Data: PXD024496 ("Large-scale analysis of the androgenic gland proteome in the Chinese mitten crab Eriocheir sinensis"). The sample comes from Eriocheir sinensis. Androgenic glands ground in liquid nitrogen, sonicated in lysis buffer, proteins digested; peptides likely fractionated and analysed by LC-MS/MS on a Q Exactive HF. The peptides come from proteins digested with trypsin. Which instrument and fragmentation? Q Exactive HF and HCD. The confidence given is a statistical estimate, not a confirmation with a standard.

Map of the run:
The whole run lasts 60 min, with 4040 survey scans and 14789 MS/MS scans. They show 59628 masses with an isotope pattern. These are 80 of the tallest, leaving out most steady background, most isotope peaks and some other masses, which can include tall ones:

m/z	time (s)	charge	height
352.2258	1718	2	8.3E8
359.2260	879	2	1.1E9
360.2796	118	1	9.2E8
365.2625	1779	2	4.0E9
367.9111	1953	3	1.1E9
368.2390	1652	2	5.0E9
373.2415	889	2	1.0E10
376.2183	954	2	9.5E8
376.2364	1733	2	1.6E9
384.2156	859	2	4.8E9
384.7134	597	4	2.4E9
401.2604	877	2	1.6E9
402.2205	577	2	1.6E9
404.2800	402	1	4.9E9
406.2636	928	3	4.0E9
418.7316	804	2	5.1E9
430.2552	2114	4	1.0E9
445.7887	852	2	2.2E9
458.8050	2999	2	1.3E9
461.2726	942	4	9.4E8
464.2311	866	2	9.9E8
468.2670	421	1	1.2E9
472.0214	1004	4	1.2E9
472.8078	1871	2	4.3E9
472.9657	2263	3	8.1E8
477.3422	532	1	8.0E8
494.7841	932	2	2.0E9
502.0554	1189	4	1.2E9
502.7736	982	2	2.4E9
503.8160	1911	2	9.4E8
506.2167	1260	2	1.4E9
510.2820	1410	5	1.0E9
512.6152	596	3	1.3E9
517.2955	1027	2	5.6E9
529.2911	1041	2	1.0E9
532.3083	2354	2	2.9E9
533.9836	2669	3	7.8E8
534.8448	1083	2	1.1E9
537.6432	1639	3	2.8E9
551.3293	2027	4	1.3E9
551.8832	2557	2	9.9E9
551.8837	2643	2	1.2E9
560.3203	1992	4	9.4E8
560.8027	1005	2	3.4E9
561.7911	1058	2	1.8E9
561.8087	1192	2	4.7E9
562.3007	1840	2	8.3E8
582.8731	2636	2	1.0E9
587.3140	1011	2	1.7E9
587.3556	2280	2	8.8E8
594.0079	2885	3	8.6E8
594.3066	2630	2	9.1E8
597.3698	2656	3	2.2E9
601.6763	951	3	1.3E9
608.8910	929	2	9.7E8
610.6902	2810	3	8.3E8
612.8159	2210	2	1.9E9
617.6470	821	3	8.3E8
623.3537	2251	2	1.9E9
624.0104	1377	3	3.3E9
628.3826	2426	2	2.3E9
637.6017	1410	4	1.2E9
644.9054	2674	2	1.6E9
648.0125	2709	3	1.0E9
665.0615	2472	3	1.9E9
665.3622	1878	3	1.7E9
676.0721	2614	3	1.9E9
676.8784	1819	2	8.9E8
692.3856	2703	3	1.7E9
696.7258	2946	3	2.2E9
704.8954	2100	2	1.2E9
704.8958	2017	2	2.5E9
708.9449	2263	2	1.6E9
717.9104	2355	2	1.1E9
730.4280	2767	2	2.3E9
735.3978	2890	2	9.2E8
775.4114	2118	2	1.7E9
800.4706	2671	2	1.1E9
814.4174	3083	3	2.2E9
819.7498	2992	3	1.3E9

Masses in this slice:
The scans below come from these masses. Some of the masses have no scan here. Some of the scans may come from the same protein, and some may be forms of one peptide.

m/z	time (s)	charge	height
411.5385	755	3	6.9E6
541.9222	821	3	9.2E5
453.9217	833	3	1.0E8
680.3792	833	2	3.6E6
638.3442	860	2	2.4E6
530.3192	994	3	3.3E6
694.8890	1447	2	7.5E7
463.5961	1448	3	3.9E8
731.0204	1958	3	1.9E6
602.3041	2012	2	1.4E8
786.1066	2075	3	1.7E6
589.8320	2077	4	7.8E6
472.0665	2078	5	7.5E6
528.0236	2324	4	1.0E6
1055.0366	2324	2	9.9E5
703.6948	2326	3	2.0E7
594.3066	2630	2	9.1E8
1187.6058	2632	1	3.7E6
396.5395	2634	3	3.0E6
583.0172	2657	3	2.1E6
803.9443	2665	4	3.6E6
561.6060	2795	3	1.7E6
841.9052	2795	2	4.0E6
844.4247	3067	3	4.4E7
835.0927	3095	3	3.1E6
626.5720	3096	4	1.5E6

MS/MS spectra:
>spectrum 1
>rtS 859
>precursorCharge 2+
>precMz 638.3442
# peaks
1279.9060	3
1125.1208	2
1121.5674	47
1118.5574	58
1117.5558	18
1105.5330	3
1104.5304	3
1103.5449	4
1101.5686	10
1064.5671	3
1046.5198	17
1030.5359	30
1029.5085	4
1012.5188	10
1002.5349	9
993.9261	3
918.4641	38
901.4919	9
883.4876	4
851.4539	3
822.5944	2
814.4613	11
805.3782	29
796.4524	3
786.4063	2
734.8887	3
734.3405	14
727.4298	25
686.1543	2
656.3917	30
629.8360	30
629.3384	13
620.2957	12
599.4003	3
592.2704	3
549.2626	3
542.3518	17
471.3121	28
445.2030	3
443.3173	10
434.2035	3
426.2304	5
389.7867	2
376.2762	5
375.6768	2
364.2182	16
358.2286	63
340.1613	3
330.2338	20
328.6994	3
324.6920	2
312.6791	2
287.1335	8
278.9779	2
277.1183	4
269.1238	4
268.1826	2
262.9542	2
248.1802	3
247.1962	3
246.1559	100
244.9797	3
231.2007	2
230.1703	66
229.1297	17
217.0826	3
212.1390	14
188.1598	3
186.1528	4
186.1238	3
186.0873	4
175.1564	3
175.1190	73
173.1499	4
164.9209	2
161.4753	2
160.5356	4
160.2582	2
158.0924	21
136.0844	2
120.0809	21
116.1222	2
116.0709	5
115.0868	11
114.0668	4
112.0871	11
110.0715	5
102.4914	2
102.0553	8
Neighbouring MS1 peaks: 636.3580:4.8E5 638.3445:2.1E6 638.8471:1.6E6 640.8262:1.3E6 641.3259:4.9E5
Ranked matches:
#1 (+229.16)-QLANASSEAR (99%)
From: superoxide dismutase (MnSOD, I6LKW8, Eriocheir sinensis)
Ions assigned:
y1	175.1190
y2	246.1559
y5	549.2626
y6	620.2957
y7	734.3405
y8	805.3782
y9	918.4641
b1	358.2286
b2	471.3121
b3	542.3518
b4	656.3917
b5	727.4298
b6	814.4613
b7	901.4919
b8	1030.5359
b9	1101.5686
y1-NH3	158.0924
y2-NH3	229.1297
y4-NH3	445.2030
b6-H2O	796.4524
b7-H2O	883.4876
b8-H2O	1012.5188
a1	330.2338
a2	443.3173
a8	1002.5349
p-H2O 2+	629.3384
p-NH3 2+	629.8360
int(AN)	186.0873
int(SE)	217.0826
Imm-E	102.0553
Imm-R-NH3	112.0871
intact tag	230.1703

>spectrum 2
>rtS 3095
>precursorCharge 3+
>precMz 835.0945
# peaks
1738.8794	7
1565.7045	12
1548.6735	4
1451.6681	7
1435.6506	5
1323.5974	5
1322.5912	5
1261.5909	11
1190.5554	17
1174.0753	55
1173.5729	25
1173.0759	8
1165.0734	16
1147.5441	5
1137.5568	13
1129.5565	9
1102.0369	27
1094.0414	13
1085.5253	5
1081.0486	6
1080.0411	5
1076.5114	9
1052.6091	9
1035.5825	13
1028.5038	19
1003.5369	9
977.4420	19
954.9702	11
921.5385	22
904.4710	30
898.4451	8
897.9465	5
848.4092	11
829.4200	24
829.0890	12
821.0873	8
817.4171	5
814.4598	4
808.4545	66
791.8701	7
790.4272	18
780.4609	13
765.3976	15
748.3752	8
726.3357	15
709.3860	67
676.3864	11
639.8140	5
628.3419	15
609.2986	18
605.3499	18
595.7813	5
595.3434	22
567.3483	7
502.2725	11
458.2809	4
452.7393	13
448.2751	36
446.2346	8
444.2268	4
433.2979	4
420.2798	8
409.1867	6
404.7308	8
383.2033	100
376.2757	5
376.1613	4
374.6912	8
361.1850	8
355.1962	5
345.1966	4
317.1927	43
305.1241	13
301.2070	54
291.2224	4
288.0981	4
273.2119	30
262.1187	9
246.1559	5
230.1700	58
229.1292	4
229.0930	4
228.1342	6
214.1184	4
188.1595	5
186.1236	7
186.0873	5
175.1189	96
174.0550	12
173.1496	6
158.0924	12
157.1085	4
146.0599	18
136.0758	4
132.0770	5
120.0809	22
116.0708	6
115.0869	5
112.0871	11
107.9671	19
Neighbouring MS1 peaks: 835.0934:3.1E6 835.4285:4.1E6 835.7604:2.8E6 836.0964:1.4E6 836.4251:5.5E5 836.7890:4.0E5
Ranked matches:
#1 (+229.16)-AFFNVINW(+3.99)ANVNDRYEAAR (90%)
From: superoxide dismutase (MnSOD, I6LKW8, Eriocheir sinensis)
Ions assigned:
y1	175.1189
y2	246.1559
y3	317.1927
y4	446.2346
y5	609.2986
y6	765.3976
y6 2+	383.2033
y11 2+	639.8140
y13 2+	791.8701
y14 2+	848.4092
y15 2+	897.9465
y16 2+	954.9702
y17 2+	1028.5038
y18 2+	1102.0369
b1	301.2070
b2	448.2751
b3	595.3434
b4	709.3860
b5	808.4545
b6	921.5385
b7	1035.5825
b13	1738.8794
b16 2+	1094.0414
b17 2+	1129.5565
b18 2+	1165.0734
y1-H2O	157.1085
y1-NH3	158.0924
y2-NH3	229.1292
y6-NH3	748.3752
y6-NH3 2+	374.6912
y8-NH3	977.4420
y9-NH3	1076.5114
y10-NH3	1190.5554
y10-NH3 2+	595.7813
y11-NH3	1261.5909
y12-NH3	1451.6681
y12-NH3 2+	726.3357
y13-NH3	1565.7045
b16-NH3 2+	1085.5253
a1	273.2119
a2	420.2798
a3	567.3483
a5	780.4609
p-H2O 3+	829.0890
p-NH3 3+	829.4200
int(AN)	186.0873
int(NV-CO)	186.1236
int(NV)	214.1184
int(IN)	228.1342
int(FN)	262.1187
int(NW(+3.99))	305.1241
int(FNV)	361.1850
int(NW(+3.99)A)	376.1613
int(FFN)	409.1867
Imm-R-NH3	112.0871
Imm-F	120.0809
Imm-Y	136.0758
intact tag	230.1700
y15 2+ isotope	898.4451

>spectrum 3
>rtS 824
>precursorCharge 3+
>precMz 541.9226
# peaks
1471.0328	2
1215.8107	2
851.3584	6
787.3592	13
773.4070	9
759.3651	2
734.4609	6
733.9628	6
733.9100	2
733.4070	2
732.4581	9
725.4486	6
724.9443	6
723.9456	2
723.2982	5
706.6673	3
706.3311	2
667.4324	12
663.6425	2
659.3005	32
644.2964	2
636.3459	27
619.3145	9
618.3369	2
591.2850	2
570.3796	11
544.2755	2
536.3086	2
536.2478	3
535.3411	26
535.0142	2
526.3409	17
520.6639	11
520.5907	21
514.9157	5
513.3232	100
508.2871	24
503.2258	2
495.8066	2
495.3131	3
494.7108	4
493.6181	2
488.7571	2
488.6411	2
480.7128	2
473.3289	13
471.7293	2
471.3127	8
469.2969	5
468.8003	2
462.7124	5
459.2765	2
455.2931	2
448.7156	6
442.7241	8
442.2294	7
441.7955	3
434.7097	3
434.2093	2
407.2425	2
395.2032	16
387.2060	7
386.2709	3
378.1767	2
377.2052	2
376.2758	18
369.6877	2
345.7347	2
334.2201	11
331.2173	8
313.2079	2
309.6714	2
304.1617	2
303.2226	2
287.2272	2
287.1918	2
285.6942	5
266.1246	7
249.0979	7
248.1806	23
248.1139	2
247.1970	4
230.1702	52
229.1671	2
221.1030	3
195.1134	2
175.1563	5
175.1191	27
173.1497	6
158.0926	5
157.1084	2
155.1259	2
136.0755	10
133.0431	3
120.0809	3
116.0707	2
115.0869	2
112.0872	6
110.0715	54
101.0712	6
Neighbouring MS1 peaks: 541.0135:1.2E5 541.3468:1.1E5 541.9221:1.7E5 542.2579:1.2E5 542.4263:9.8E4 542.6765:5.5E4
Ranked matches:
#1 (+229.16)-M(+15.99)AC(+57.02)DQHQLGYR (99%)
From: carnitine O-palmitoyltransferase (A0A385IUB7, Eriocheir sinensis)
Ions assigned:
y1	175.1191
y3	395.2032
y4	508.2871
y5	636.3459
y6	773.4070
y6 2+	387.2060
b1	377.2052
b4	723.2982
b5	851.3584
b6 2+	494.7108
y1-H2O	157.1084
y1-NH3	158.0926
y3-NH3	378.1767
y5-NH3	619.3145
y7-NH3 2+	442.7241
b3-CH4SO	544.2755
b4-CH4SO	659.3005
b5-CH4SO	787.3592
p-CH4SO 3+	520.5907
p-NH3 3+	536.2478
Imm-Q	101.0712
Imm-H	110.0715
Imm-R-NH3	112.0872
Imm-C(cam)	133.0431
Imm-Y	136.0755
intact tag	230.1702

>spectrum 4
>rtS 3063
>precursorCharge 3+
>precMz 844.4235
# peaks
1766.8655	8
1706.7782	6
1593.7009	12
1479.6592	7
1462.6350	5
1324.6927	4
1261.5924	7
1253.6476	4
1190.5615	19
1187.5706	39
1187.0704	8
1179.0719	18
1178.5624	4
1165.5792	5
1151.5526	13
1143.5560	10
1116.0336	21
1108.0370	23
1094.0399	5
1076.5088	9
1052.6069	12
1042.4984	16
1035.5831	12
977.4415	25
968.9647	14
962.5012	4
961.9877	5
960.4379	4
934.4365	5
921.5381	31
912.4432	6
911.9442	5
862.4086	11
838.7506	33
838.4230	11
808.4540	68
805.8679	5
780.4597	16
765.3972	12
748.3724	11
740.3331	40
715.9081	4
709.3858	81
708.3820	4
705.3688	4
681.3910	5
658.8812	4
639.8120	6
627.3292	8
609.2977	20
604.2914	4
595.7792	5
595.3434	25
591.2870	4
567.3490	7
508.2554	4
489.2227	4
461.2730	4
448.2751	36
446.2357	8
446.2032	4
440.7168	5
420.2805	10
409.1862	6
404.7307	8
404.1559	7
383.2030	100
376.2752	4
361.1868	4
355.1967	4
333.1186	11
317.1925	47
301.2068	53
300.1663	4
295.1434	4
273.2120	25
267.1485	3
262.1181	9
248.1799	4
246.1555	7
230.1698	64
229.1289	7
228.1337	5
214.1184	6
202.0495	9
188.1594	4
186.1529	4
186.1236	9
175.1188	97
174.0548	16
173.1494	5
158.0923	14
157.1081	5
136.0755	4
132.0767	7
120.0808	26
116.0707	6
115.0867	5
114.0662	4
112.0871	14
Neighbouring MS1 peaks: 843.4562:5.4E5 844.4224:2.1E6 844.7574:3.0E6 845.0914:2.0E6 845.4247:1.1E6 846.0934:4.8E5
Against scan 2, this peptide measures about 27.99 Da heavier. Recurring here: that scan's y1, y2, y3, y4, y5, y6, y6 2+ and y11 2+. Shifted by that mass, divided by the ion's charge: scan 2's b13 to 1766.8655, b16 2+ to 1108.0370, b17 2+ to 1143.5560, b18 2+ to 1179.0719, y13 2+ to 805.8679.
Ranked matches:
#1 (+229.16)-AFFNVINW(+31.99)ANVNDRYEAAR (90%)
From: superoxide dismutase (MnSOD, I6LKW8, Eriocheir sinensis)
Ions assigned:
y1	175.1188
y2	246.1555
y3	317.1925
y4	446.2357
y5	609.2977
y6	765.3972
y6 2+	383.2030
y7 2+	440.7168
y10 2+	604.2914
y11 2+	639.8120
y13 2+	805.8679
y14 2+	862.4086
y15 2+	911.9442
y16 2+	968.9647
y17 2+	1042.4984
y18 2+	1116.0336
b1	301.2068
b2	448.2751
b3	595.3434
b4	709.3858
b5	808.4540
b6	921.5381
b7	1035.5831
b8	1253.6476
b9	1324.6927
b13	1766.8655
b14 2+	961.9877
b16 2+	1108.0370
b17 2+	1143.5560
b18 2+	1179.0719
y1-H2O	157.1081
y1-NH3	158.0923
y2-NH3	229.1289
y3-NH3	300.1663
y5-H2O	591.2870
y6-NH3	748.3724
y8-NH3	977.4415
y8-NH3 2+	489.2227
y9-NH3	1076.5088
y10-NH3	1190.5615
y10-NH3 2+	595.7792
y11-NH3	1261.5924
y12-NH3	1479.6592
y12-NH3 2+	740.3331
y13-NH3	1593.7009
y14-NH3	1706.7782
a1	273.2120
a2	420.2805
a3	567.3490
a4	681.3910
a5	780.4597
p-H2O 3+	838.4230
p-NH3 3+	838.7506
int(NV-CO)	186.1236
int(NV)	214.1184
int(IN)	228.1337
int(FN)	262.1181
int(FF-CO)	267.1485
int(FF)	295.1434
int(NW(+31.99))	333.1186
int(FNV)	361.1868
int(NW(+31.99)A)	404.1559
int(FFN)	409.1862
int(INW(+31.99))	446.2032
int(FFNV)	508.2554
Imm-R-NH3	112.0871
Imm-F	120.0808
Imm-Y	136.0755
intact tag	230.1698
y15 2+ isotope	912.4432

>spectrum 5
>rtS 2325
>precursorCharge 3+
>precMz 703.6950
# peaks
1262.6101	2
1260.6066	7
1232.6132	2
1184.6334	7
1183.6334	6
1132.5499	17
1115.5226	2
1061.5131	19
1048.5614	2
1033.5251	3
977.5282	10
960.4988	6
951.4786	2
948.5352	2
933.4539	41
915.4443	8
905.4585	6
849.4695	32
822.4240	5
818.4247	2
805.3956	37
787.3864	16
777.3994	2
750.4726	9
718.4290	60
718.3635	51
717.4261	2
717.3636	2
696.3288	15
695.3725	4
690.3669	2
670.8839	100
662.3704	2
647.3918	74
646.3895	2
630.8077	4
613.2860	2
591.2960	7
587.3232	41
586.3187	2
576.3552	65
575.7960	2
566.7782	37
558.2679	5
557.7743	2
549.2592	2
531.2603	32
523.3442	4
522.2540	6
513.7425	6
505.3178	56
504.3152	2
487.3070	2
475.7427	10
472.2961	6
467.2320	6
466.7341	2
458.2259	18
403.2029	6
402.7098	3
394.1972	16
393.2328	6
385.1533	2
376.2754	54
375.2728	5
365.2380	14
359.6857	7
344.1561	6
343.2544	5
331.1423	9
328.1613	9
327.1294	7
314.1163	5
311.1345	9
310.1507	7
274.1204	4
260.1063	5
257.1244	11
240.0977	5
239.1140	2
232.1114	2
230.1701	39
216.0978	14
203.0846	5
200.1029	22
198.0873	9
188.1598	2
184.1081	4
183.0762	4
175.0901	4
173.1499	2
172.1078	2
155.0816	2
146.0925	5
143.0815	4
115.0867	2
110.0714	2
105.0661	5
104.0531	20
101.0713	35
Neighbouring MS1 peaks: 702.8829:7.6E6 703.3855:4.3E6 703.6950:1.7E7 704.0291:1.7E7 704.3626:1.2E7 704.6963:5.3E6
Ranked matches:
#1 (+229.16)-IEDMSQQAQMAAAEK(+229.16) (99%)
From: Nascent polypeptide-associated complex alpha (NACA, A0A0S2SWB2, Eriocheir sinensis)
Ions assigned:
y1	376.2754
y2	505.3178
y3	576.3552
y4	647.3918
y5	718.4290
y6	849.4695
y7	977.5282
y8	1048.5614
b1	343.2544
b2	472.2961
b3	587.3232
b4	718.3635
b5	805.3956
b6	933.4539
b7	1061.5131
b8	1132.5499
b9	1260.6066
y2-H2O	487.3070
y7-NH3	960.4988
b5-H2O	787.3864
b6-H2O	915.4443
b8-NH3	1115.5226
a4	690.3669
a5	777.3994
a6	905.4585
a9	1232.6132
int(AA-CO)	115.0867
int(AA)	143.0815
int(QA-CO)	172.1078
int(MA-CO)	175.0901
int(SQ-H2O)	198.0873
int(QA)	200.1029
int(MA)	203.0846
int(SQ)	216.0978
int(QM-CO)	232.1114
int(QQ)	257.1244
int(QM)	260.1063
int(MAA)	274.1204
int(QQA)	328.1613
int(AQM)	331.1423
int(SQQ)	344.1561
Imm-Q	101.0713
Imm-M	104.0531
intact tag	230.1701

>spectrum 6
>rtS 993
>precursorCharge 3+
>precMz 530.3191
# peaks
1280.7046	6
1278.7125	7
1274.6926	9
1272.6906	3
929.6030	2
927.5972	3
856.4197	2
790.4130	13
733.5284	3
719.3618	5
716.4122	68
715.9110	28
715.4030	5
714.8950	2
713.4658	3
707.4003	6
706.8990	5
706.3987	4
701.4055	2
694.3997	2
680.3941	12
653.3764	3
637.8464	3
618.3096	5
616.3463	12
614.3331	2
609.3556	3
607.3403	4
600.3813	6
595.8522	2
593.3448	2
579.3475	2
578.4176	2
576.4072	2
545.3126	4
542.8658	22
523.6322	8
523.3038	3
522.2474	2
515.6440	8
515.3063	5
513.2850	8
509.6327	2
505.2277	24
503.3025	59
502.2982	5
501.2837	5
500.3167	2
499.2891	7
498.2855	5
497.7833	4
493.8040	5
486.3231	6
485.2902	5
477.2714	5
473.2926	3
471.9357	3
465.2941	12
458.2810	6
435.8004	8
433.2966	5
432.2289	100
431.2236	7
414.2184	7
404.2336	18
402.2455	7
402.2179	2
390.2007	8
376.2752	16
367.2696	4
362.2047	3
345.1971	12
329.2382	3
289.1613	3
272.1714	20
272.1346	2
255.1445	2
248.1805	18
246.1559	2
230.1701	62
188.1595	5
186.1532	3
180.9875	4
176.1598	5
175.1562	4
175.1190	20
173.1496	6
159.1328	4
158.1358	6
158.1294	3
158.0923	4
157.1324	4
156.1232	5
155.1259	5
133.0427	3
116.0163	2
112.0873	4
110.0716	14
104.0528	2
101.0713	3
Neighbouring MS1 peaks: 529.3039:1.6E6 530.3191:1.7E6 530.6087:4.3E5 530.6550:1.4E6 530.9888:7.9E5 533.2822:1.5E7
Ranked matches:
#1 (+229.16)-C(+57.02)DLTHK(+229.16)K(+229.16) (85%)
From: Rab-1 (L7RUN6, Eriocheir sinensis)
Ions assigned:
y1	376.2752
y2	733.5284
y2 2+	367.2696
y3 2+	435.8004
y4 2+	486.3231
y5 2+	542.8658
y6 2+	600.3813
b1	390.2007
b2	505.2277
b3	618.3096
b4	719.3618
b5	856.4197
b6 2+	607.3403
a1	362.2047
Imm-H	110.0716
Imm-C(cam)	133.0427
intact tag	230.1701

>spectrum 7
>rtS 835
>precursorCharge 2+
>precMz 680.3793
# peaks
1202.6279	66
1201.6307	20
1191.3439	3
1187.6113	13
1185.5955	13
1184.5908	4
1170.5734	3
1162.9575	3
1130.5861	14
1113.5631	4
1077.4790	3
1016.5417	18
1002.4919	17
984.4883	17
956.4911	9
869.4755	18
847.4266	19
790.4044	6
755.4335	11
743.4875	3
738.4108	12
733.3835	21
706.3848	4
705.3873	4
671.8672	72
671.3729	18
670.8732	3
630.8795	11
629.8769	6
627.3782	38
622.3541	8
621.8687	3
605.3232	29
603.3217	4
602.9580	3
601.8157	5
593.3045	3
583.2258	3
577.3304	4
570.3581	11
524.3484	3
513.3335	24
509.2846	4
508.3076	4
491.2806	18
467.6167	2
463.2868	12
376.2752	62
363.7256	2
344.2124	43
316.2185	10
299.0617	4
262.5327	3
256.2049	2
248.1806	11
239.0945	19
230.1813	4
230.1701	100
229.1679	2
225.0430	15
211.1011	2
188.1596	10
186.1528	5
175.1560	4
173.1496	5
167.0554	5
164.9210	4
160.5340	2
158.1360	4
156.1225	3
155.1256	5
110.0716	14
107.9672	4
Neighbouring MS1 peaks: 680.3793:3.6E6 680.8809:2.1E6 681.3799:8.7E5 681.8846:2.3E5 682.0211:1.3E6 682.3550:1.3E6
Ranked matches:
#1 (+229.16)-NFNQGGHK(+229.16) (99%)
From: Voltage-dependent anion-selective channel (D9IG67, Eriocheir sinensis)
Ions assigned:
y1	376.2752
y2	513.3335
y3	570.3581
y4	627.3782
y5	755.4335
y6	869.4755
y7	1016.5417
b1	344.2124
b2	491.2806
b3	605.3232
b4	733.3835
b5	790.4044
b6	847.4266
b7	984.4883
y5-NH3	738.4108
a1	316.2185
a2	463.2868
a3	577.3304
a4	705.3873
a7	956.4911
p-H2O 2+	671.3729
p-NH3 2+	671.8672
Imm-H	110.0716
intact tag	230.1701

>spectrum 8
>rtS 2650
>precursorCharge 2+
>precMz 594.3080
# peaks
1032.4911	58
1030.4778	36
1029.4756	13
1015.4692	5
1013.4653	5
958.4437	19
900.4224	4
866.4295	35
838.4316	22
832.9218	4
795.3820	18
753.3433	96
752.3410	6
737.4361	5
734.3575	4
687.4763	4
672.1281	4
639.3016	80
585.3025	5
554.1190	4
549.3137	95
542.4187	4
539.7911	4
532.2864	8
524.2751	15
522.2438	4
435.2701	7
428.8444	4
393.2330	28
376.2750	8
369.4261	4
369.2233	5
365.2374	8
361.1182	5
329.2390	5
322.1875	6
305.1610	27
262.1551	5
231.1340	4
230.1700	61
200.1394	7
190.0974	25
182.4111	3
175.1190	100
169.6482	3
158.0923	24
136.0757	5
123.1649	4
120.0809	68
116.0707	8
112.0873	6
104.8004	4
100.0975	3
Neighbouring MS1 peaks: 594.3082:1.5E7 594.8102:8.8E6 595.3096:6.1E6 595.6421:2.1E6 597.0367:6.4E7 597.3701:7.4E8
Ranked matches:
#1 (+229.16)-YMDNIFR (99%)
From: Hemocyanin subunit 6 (K4EJG5, Eriocheir sinensis)
Ions assigned:
y1	175.1190
y2	322.1875
y3	435.2701
y4	549.3137
y6	795.3820
b1	393.2330
b2	524.2751
b3	639.3016
b4	753.3433
b5	866.4295
y1-NH3	158.0923
y2-NH3	305.1610
y4-NH3	532.2864
a1	365.2374
a5	838.4316
p-H2O 2+	585.3025
int(MDN)	361.1182
Imm-R-NH3	112.0873
Imm-F	120.0809
Imm-Y	136.0757
intact tag	230.1700

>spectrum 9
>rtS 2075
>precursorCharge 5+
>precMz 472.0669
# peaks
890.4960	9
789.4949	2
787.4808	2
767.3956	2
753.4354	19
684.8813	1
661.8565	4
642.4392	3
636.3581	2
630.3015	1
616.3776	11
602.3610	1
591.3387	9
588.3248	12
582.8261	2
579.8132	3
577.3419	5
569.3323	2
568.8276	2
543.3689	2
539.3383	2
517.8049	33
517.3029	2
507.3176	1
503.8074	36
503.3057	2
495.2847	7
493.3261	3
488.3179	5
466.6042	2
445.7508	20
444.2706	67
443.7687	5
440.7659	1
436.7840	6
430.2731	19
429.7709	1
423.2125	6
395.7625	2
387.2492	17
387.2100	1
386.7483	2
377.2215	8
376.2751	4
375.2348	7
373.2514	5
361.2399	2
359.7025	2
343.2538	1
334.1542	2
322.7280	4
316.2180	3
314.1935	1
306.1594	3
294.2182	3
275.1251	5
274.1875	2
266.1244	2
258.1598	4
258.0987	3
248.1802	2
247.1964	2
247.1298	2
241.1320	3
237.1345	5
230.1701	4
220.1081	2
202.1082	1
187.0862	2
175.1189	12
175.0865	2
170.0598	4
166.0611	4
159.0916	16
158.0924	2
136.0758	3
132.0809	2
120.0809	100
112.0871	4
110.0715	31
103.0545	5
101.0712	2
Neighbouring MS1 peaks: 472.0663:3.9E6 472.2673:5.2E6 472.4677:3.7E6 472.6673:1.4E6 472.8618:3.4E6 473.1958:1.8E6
Ranked matches:
#1 (+229.16)-K(+229.16)GENFFWVHHQLTVR (99%)
From: Hemocyanin subunit 6 (K4EJG5, Eriocheir sinensis)
Ions assigned:
y1	175.1189
y2	274.1875
y3	375.2348
y4	488.3179
y5	616.3776
y6	753.4354
y6 2+	377.2215
y7	890.4960
y7 2+	445.7508
y8 2+	495.2847
y9 2+	588.3248
y10 2+	661.8565
b1 2+	294.2182
b2 2+	322.7280
b3 2+	387.2492
b4 2+	444.2706
b5 2+	517.8049
b6 2+	591.3387
y1-NH3	158.0924
y9-NH3 2+	579.8132
b6-NH3 2+	582.8261
int(VH)	237.1345
int(HH-CO)	247.1298
int(HQ)	266.1244
int(HH)	275.1251
int(FW-CO)	306.1594
int(FW)	334.1542
int(WVH)	423.2125
Imm-Q	101.0712
Imm-H	110.0715
Imm-R-NH3	112.0871
Imm-F	120.0809
Imm-W	159.0916
intact tag	230.1701

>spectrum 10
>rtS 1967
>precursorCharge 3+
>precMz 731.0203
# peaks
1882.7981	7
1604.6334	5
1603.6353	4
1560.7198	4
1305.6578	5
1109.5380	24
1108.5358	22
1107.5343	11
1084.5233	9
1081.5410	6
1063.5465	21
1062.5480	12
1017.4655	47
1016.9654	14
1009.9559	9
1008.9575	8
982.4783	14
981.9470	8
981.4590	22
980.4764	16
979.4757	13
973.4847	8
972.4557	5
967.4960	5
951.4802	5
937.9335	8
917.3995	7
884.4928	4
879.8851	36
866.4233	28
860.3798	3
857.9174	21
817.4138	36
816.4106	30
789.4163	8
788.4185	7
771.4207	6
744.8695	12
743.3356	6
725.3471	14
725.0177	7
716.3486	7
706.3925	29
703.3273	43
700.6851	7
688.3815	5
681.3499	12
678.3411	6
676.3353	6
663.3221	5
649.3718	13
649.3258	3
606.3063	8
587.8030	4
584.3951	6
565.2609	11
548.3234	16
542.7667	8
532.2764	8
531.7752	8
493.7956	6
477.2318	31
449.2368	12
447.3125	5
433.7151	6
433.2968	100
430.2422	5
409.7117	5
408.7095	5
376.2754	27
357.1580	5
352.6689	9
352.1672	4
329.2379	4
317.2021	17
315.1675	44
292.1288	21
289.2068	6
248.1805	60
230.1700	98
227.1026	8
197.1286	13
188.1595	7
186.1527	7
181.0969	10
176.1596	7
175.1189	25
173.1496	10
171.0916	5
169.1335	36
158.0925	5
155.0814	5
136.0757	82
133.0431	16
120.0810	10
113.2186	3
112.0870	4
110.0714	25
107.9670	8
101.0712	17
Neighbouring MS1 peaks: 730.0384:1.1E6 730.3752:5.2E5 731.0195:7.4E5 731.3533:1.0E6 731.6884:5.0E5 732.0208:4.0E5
Ranked matches: unknown

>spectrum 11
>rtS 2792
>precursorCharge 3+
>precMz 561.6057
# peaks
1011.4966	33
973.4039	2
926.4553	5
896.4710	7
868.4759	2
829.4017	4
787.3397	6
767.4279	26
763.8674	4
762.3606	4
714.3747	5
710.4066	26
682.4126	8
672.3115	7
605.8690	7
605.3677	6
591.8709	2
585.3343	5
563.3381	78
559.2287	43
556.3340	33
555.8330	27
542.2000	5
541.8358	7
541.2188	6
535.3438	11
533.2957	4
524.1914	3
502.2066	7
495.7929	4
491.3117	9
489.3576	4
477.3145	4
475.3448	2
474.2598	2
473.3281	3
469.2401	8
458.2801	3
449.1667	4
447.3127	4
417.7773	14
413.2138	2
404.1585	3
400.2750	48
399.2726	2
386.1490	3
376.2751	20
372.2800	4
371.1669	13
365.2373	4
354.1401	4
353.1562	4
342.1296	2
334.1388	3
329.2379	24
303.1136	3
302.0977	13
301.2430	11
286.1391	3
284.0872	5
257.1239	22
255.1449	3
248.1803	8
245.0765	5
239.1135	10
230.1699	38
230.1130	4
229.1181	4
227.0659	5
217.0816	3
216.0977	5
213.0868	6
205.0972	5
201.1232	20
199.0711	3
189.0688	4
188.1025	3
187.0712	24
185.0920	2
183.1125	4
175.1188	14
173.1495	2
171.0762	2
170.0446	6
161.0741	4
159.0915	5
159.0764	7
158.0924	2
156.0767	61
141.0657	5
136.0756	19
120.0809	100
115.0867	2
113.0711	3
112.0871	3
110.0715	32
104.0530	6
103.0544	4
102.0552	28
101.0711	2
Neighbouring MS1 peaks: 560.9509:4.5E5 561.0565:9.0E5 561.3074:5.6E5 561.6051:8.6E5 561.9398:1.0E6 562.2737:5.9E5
Ranked matches:
#1 (+229.16)-VAYFGEDIGMNTH (99%)
From: Hemocyanin subunit 6 (K4EJG5, Eriocheir sinensis)
Ions assigned:
y1	156.0767
y2	257.1239
y3	371.1669
y4	502.2066
y5	559.2287
y6	672.3115
y7	787.3397
y9	973.4039
b1	329.2379
b2	400.2750
b3	563.3381
b4	710.4066
b5	767.4279
b6	896.4710
b7	1011.4966
y2-H2O	239.1135
y3-H2O	353.1562
y3-NH3	354.1401
y5-H2O	541.2188
y5-NH3	542.2000
a1	301.2430
a2	372.2800
a3	535.3438
a4	682.4126
a6	868.4759
int(GE-CO)	159.0764
int(GM-CO)	161.0741
int(GE)	187.0712
int(NT-CO)	188.1025
int(GM)	189.0688
int(DI-CO)	201.1232
int(FG)	205.0972
int(NT)	216.0977
int(ED-CO)	217.0816
int(ED-H2O)	227.0659
int(DI)	229.1181
int(ED)	245.0765
int(GED-H2O)	284.0872
int(DIG)	286.1391
int(GED)	302.0977
int(GMN)	303.1136
int(FGE)	334.1388
int(GMNT)	404.1585
int(FGED)	449.1667
Imm-E	102.0552
Imm-M	104.0530
Imm-H	110.0715
Imm-F	120.0809
Imm-Y	136.0756
intact tag	230.1699

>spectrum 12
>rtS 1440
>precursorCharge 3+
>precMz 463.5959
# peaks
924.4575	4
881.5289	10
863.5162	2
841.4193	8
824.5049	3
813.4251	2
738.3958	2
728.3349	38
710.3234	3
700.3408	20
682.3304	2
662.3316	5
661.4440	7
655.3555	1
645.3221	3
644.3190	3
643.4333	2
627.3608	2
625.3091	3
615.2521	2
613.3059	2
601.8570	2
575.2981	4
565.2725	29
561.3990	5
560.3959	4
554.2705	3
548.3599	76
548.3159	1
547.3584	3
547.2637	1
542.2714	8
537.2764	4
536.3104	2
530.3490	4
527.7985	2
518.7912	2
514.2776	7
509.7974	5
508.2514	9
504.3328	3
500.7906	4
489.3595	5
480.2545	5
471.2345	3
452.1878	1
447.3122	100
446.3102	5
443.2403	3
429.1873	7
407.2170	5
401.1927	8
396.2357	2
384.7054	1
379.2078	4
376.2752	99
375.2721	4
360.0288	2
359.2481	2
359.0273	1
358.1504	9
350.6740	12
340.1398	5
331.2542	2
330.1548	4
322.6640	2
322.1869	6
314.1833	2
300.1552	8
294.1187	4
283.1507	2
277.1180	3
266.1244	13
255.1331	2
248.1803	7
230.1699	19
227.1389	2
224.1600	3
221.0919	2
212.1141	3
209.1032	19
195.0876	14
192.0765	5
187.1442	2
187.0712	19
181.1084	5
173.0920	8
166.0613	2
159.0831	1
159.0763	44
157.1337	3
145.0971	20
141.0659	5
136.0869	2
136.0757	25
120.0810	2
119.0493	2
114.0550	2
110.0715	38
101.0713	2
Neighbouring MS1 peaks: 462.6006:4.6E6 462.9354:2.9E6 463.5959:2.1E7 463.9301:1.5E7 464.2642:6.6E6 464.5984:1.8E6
Ranked matches:
#1 DAIAHGYITAK(+229.16) (99%)
From: Hemocyanin subunit 6 (K4EJG5, Eriocheir sinensis)
Ions assigned:
y1	376.2752
y2	447.3122
y2 2+	224.1600
y3	548.3599
y4	661.4440
y5	824.5049
y6	881.5289
y7 2+	509.7974
y9 2+	601.8570
b2	187.0712
b3	300.1552
b5	508.2514
b6	565.2725
b7	728.3349
b8	841.4193
y1-NH3	359.2481
y3-H2O	530.3490
y4-H2O	643.4333
y6-H2O	863.5162
y7-H2O 2+	500.7906
y8-H2O 2+	536.3104
b6-H2O	547.2637
b7-H2O	710.3234
b9-H2O	924.4575
a2	159.0763
a5	480.2545
a6	537.2764
a7	700.3408
a8	813.4251
int(TA-CO)	145.0971
int(TA)	173.0920
int(AH-CO)	181.1084
int(HG)	195.0876
int(AH)	209.1032
int(GY)	221.0919
int(AHG)	266.1244
int(IAH)	322.1869
int(HGY)	358.1504
int(IAHG)	379.2078
int(AHGY)	429.1873
int(HGYI)	471.2345
Imm-H	110.0715
Imm-Y	136.0757
intact tag	230.1699

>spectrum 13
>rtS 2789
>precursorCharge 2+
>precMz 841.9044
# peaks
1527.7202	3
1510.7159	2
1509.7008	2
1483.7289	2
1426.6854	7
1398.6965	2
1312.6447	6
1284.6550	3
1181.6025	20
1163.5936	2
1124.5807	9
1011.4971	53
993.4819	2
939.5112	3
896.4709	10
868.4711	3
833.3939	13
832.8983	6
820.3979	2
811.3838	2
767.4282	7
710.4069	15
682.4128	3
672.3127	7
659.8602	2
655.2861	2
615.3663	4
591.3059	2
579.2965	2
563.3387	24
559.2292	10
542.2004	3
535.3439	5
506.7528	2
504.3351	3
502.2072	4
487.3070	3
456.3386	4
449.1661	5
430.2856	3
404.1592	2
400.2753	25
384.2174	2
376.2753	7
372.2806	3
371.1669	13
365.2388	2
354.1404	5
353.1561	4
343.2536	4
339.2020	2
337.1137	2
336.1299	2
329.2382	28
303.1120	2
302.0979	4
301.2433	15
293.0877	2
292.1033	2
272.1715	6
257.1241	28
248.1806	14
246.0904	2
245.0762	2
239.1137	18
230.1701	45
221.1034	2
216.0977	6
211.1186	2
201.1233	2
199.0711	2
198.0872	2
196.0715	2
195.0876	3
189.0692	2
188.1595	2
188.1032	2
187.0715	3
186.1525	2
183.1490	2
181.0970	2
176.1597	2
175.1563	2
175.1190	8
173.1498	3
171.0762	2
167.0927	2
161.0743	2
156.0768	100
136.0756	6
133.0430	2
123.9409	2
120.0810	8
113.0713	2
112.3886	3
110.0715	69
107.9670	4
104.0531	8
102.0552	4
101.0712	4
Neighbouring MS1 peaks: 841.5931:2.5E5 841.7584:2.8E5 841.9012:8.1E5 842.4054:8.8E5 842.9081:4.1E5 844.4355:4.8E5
Same neutral mass as scan 11, at another charge and at about the same time. The peaks in common include scan 11's b6, b7, y1, y2, y3, y4, y5 and y6.
Ranked matches:
#1 (+229.16)-VAYFGEDIGMNTH (99%)
From: Hemocyanin subunit 6 (K4EJG5, Eriocheir sinensis)
Ions assigned:
y1	156.0768
y2	257.1241
y3	371.1669
y4	502.2072
y5	559.2292
y6	672.3127
b1	329.2382
b2	400.2753
b3	563.3387
b4	710.4069
b5	767.4282
b6	896.4709
b7	1011.4971
b8	1124.5807
b9	1181.6025
b10	1312.6447
b11	1426.6854
b12	1527.7202
y2-H2O	239.1137
y3-H2O	353.1561
y3-NH3	354.1404
y5-NH3	542.2004
y6-NH3	655.2861
b7-H2O	993.4819
b9-H2O	1163.5936
b12-NH3	1510.7159
a1	301.2433
a2	372.2806
a3	535.3439
a4	682.4128
a6	868.4711
a10	1284.6550
a11	1398.6965
p-H2O 2+	832.8983
p-NH3 2+	833.3939
int(GM-CO)	161.0743
int(GE)	187.0715
int(NT-CO)	188.1032
int(GM)	189.0692
int(NT-H2O)	198.0872
int(NT)	216.0977
int(ED)	245.0762
int(MN)	246.0904
int(GED)	302.0979
int(GMN)	303.1120
int(GMNT)	404.1592
int(FGED)	449.1661
Imm-E	102.0552
Imm-M	104.0531
Imm-H	110.0715
Imm-F	120.0810
Imm-Y	136.0756
intact tag	230.1701

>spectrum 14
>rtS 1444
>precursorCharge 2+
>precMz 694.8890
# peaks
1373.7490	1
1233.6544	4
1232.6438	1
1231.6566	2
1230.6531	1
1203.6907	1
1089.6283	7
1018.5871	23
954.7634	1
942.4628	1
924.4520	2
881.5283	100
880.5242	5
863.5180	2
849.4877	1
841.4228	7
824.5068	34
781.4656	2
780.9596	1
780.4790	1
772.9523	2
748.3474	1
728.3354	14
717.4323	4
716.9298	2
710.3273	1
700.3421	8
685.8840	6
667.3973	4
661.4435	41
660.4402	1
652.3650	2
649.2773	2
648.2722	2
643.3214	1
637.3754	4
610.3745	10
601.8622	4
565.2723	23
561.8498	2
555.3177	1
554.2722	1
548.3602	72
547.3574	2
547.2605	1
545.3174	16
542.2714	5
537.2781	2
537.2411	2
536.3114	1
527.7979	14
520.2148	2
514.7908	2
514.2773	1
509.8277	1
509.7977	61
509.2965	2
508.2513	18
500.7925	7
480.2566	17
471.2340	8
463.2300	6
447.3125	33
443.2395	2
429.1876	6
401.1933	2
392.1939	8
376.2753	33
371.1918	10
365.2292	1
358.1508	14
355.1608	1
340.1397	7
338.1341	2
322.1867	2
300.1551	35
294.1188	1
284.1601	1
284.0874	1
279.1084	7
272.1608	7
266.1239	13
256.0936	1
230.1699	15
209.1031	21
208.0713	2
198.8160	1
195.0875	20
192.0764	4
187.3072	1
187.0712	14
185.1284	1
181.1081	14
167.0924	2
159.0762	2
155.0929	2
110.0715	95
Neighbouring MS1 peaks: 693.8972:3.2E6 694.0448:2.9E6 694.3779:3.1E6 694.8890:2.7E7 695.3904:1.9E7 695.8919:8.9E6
The same neutral mass as scan 12, in a different charge state and at about the same time. Recurring here: scan 12's y1, y2, y3, y4, y5, y6, y7 2+ and y9 2+.
Ranked matches:
#1 DAIAHGYITAK(+229.16) (99%)
From: Hemocyanin subunit 6 (K4EJG5, Eriocheir sinensis)
Ions assigned:
y1	376.2753
y2	447.3125
y3	548.3602
y4	661.4435
y5	824.5068
y6	881.5283
y7	1018.5871
y7 2+	509.7977
y8	1089.6283
y8 2+	545.3174
y9 2+	601.8622
y10 2+	637.3754
b2	187.0712
b3	300.1551
b4	371.1918
b5	508.2513
b6	565.2723
b7	728.3354
b8	841.4228
b9	942.4628
y6-H2O	863.5180
y7-H2O 2+	500.7925
y8-H2O 2+	536.3114
b6-H2O	547.2605
b7-H2O	710.3273
b9-H2O	924.4520
a2	159.0762
a3	272.1608
a5	480.2566
a6	537.2781
a7	700.3421
p-H2O 2+	685.8840
int(HG-CO)	167.0924
int(AH-CO)	181.1081
int(AI)	185.1284
int(HG)	195.0875
int(AH)	209.1031
int(AHG)	266.1239
int(IAH)	322.1867
int(HGY)	358.1508
int(AHGY)	429.1876
int(HGYI)	471.2340
Imm-H	110.0715
intact tag	230.1699

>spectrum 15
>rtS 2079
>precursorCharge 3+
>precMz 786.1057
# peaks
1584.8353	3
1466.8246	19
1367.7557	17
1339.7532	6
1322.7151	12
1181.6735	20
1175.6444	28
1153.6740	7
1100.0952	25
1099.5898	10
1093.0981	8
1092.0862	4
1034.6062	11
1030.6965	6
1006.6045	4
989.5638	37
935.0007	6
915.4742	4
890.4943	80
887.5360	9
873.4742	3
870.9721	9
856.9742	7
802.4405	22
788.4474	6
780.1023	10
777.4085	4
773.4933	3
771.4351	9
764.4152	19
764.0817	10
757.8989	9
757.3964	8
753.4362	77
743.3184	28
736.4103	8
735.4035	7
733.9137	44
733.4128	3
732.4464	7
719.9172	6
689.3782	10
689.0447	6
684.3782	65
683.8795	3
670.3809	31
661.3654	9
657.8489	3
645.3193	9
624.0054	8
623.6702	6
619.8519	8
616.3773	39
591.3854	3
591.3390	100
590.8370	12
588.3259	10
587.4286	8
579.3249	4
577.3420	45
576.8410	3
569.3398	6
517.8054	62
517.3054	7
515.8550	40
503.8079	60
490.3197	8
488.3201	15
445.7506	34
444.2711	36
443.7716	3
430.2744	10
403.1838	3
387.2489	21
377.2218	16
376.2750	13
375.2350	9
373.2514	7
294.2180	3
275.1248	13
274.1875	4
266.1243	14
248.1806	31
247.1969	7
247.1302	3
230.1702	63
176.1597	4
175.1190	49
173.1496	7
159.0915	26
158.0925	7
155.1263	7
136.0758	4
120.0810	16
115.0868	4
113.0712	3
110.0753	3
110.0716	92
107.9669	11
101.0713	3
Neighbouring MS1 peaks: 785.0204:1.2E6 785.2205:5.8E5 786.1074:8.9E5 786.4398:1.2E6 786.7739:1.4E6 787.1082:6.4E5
Same neutral mass as scan 9, at another charge and at about the same time. The peaks in common include scan 9's y3, y4, y5, y6, y6 2+, y7, y7 2+ and y9 2+.
Ranked matches:
#1 (+229.16)-K(+229.16)GENFFWVHHQLTVR (99%)
From: Hemocyanin subunit 6 (K4EJG5, Eriocheir sinensis)
Ions assigned:
y1	175.1190
y2	274.1875
y3	375.2350
y4	488.3201
y5	616.3773
y6	753.4362
y6 2+	377.2218
y7	890.4943
y7 2+	445.7506
y8	989.5638
y9	1175.6444
y9 2+	588.3259
y10	1322.7151
b1	587.4286
b1 2+	294.2180
b3	773.4933
b3 2+	387.2489
b4	887.5360
b4 2+	444.2711
b5	1034.6062
b5 2+	517.8054
b6	1181.6735
b6 2+	591.3390
b7	1367.7557
b7 2+	684.3782
b8	1466.8246
b8 2+	733.9137
b9 2+	802.4405
b10 2+	870.9721
b11 2+	935.0007
y1-NH3	158.0925
y6-NH3	736.4103
y7-NH3	873.4742
y9-H2O 2+	579.3249
a5	1006.6045
a6	1153.6740
a7	1339.7532
p-H2O 3+	780.1023
int(HH-CO)	247.1302
int(HQ)	266.1243
int(HH)	275.1248
int(HHQ)	403.1838
Imm-Q	101.0713
Imm-H	110.0716
Imm-F	120.0810
Imm-W	159.0915
intact tag	230.1702

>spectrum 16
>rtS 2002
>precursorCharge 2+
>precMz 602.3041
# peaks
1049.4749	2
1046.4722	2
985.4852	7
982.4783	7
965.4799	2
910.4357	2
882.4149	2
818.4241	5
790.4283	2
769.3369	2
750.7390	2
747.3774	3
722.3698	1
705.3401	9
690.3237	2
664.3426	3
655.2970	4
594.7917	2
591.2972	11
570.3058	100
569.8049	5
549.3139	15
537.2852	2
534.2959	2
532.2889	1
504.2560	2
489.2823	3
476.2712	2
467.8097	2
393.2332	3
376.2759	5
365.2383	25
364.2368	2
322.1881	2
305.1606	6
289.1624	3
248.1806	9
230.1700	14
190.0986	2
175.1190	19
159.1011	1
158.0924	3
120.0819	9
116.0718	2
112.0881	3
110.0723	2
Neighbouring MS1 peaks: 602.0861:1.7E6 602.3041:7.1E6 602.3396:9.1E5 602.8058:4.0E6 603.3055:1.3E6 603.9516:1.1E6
Against scan 8, the neutral mass is about 15.99 Da heavier. Recurring here: that scan's b1, y1, y2 and y4. Shifted by that mass: scan 8's b3 to 655.2970, b4 to 769.3369, b5 to 882.4149.
Ranked matches:
#1 (+229.16)-YM(+15.99)DNIFR (99%)
From: Hemocyanin subunit 6 (K4EJG5, Eriocheir sinensis)
Ions assigned:
y1	175.1190
y2	322.1881
y4	549.3139
y5	664.3426
b1	393.2332
b3	655.2970
b4	769.3369
b5	882.4149
y1-NH3	158.0924
y2-NH3	305.1606
y4-NH3	532.2889
y6-CH4SO	747.3774
b2-CH4SO	476.2712
b3-CH4SO	591.2972
b4-CH4SO	705.3401
b5-CH4SO	818.4241
a1	365.2383
p-CH4SO 2+	570.3058
Imm-R-NH3	112.0881
Imm-F	120.0819
intact tag	230.1700

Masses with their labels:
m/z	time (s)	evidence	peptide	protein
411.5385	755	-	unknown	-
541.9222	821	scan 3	(+229.16)-M(+15.99)AC(+57.02)DQHQLGYR	carnitine O-palmitoyltransferase (A0A385IUB7)
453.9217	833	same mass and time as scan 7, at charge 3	(+229.16)-NFNQGGHK(+229.16)	Voltage-dependent anion-selective channel (D9IG67)
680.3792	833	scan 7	(+229.16)-NFNQGGHK(+229.16)	Voltage-dependent anion-selective channel (D9IG67)
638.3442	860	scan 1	(+229.16)-QLANASSEAR	MnSOD
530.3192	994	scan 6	(+229.16)-C(+57.02)DLTHK(+229.16)K(+229.16)	Rab-1 (L7RUN6)
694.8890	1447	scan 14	DAIAHGYITAK(+229.16)	Hemocyanin subunit 6 (K4EJG5)
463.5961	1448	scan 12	DAIAHGYITAK(+229.16)	Hemocyanin subunit 6 (K4EJG5)
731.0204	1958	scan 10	unknown	-
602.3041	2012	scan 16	(+229.16)-YM(+15.99)DNIFR	Hemocyanin subunit 6 (K4EJG5)
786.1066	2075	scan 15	(+229.16)-K(+229.16)GENFFWVHHQLTVR	Hemocyanin subunit 6 (K4EJG5)
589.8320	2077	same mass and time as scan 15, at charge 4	(+229.16)-K(+229.16)GENFFWVHHQLTVR	Hemocyanin subunit 6 (K4EJG5)
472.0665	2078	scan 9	(+229.16)-K(+229.16)GENFFWVHHQLTVR	Hemocyanin subunit 6 (K4EJG5)
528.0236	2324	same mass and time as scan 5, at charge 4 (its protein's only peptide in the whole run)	(+229.16)-IEDMSQQAQMAAAEK(+229.16)	NACA (rests on one peptide)
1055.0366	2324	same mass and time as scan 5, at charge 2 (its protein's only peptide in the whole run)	(+229.16)-IEDMSQQAQMAAAEK(+229.16)	NACA (rests on one peptide)
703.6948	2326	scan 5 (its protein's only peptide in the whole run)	(+229.16)-IEDMSQQAQMAAAEK(+229.16)	NACA (rests on one peptide)
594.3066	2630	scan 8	(+229.16)-YMDNIFR	Hemocyanin subunit 6 (K4EJG5)
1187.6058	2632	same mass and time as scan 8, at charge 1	(+229.16)-YMDNIFR	Hemocyanin subunit 6 (K4EJG5)
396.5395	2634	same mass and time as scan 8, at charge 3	(+229.16)-YMDNIFR	Hemocyanin subunit 6 (K4EJG5)
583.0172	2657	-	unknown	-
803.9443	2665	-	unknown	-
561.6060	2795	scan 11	(+229.16)-VAYFGEDIGMNTH	Hemocyanin subunit 6 (K4EJG5)
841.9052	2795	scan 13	(+229.16)-VAYFGEDIGMNTH	Hemocyanin subunit 6 (K4EJG5)
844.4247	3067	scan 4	(+229.16)-AFFNVINW(+31.99)ANVNDRYEAAR	MnSOD
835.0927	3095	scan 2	(+229.16)-AFFNVINW(+3.99)ANVNDRYEAAR	MnSOD
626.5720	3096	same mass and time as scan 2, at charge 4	(+229.16)-AFFNVINW(+3.99)ANVNDRYEAAR	MnSOD

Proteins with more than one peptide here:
- Scans 1, 2 and 4: 2 peptides of superoxide dismutase (MnSOD, I6LKW8, Eriocheir sinensis). These scans cover residues 30-39 and 263-281 of its 286 residues.
- Scans 8, 9, 11, 12, 13, 14, 15 and 16: 4 peptides of Hemocyanin subunit 6 (K4EJG5, Eriocheir sinensis). These scans cover residues 215-227, 251-265, 333-343 and 421-427 of its 688 residues.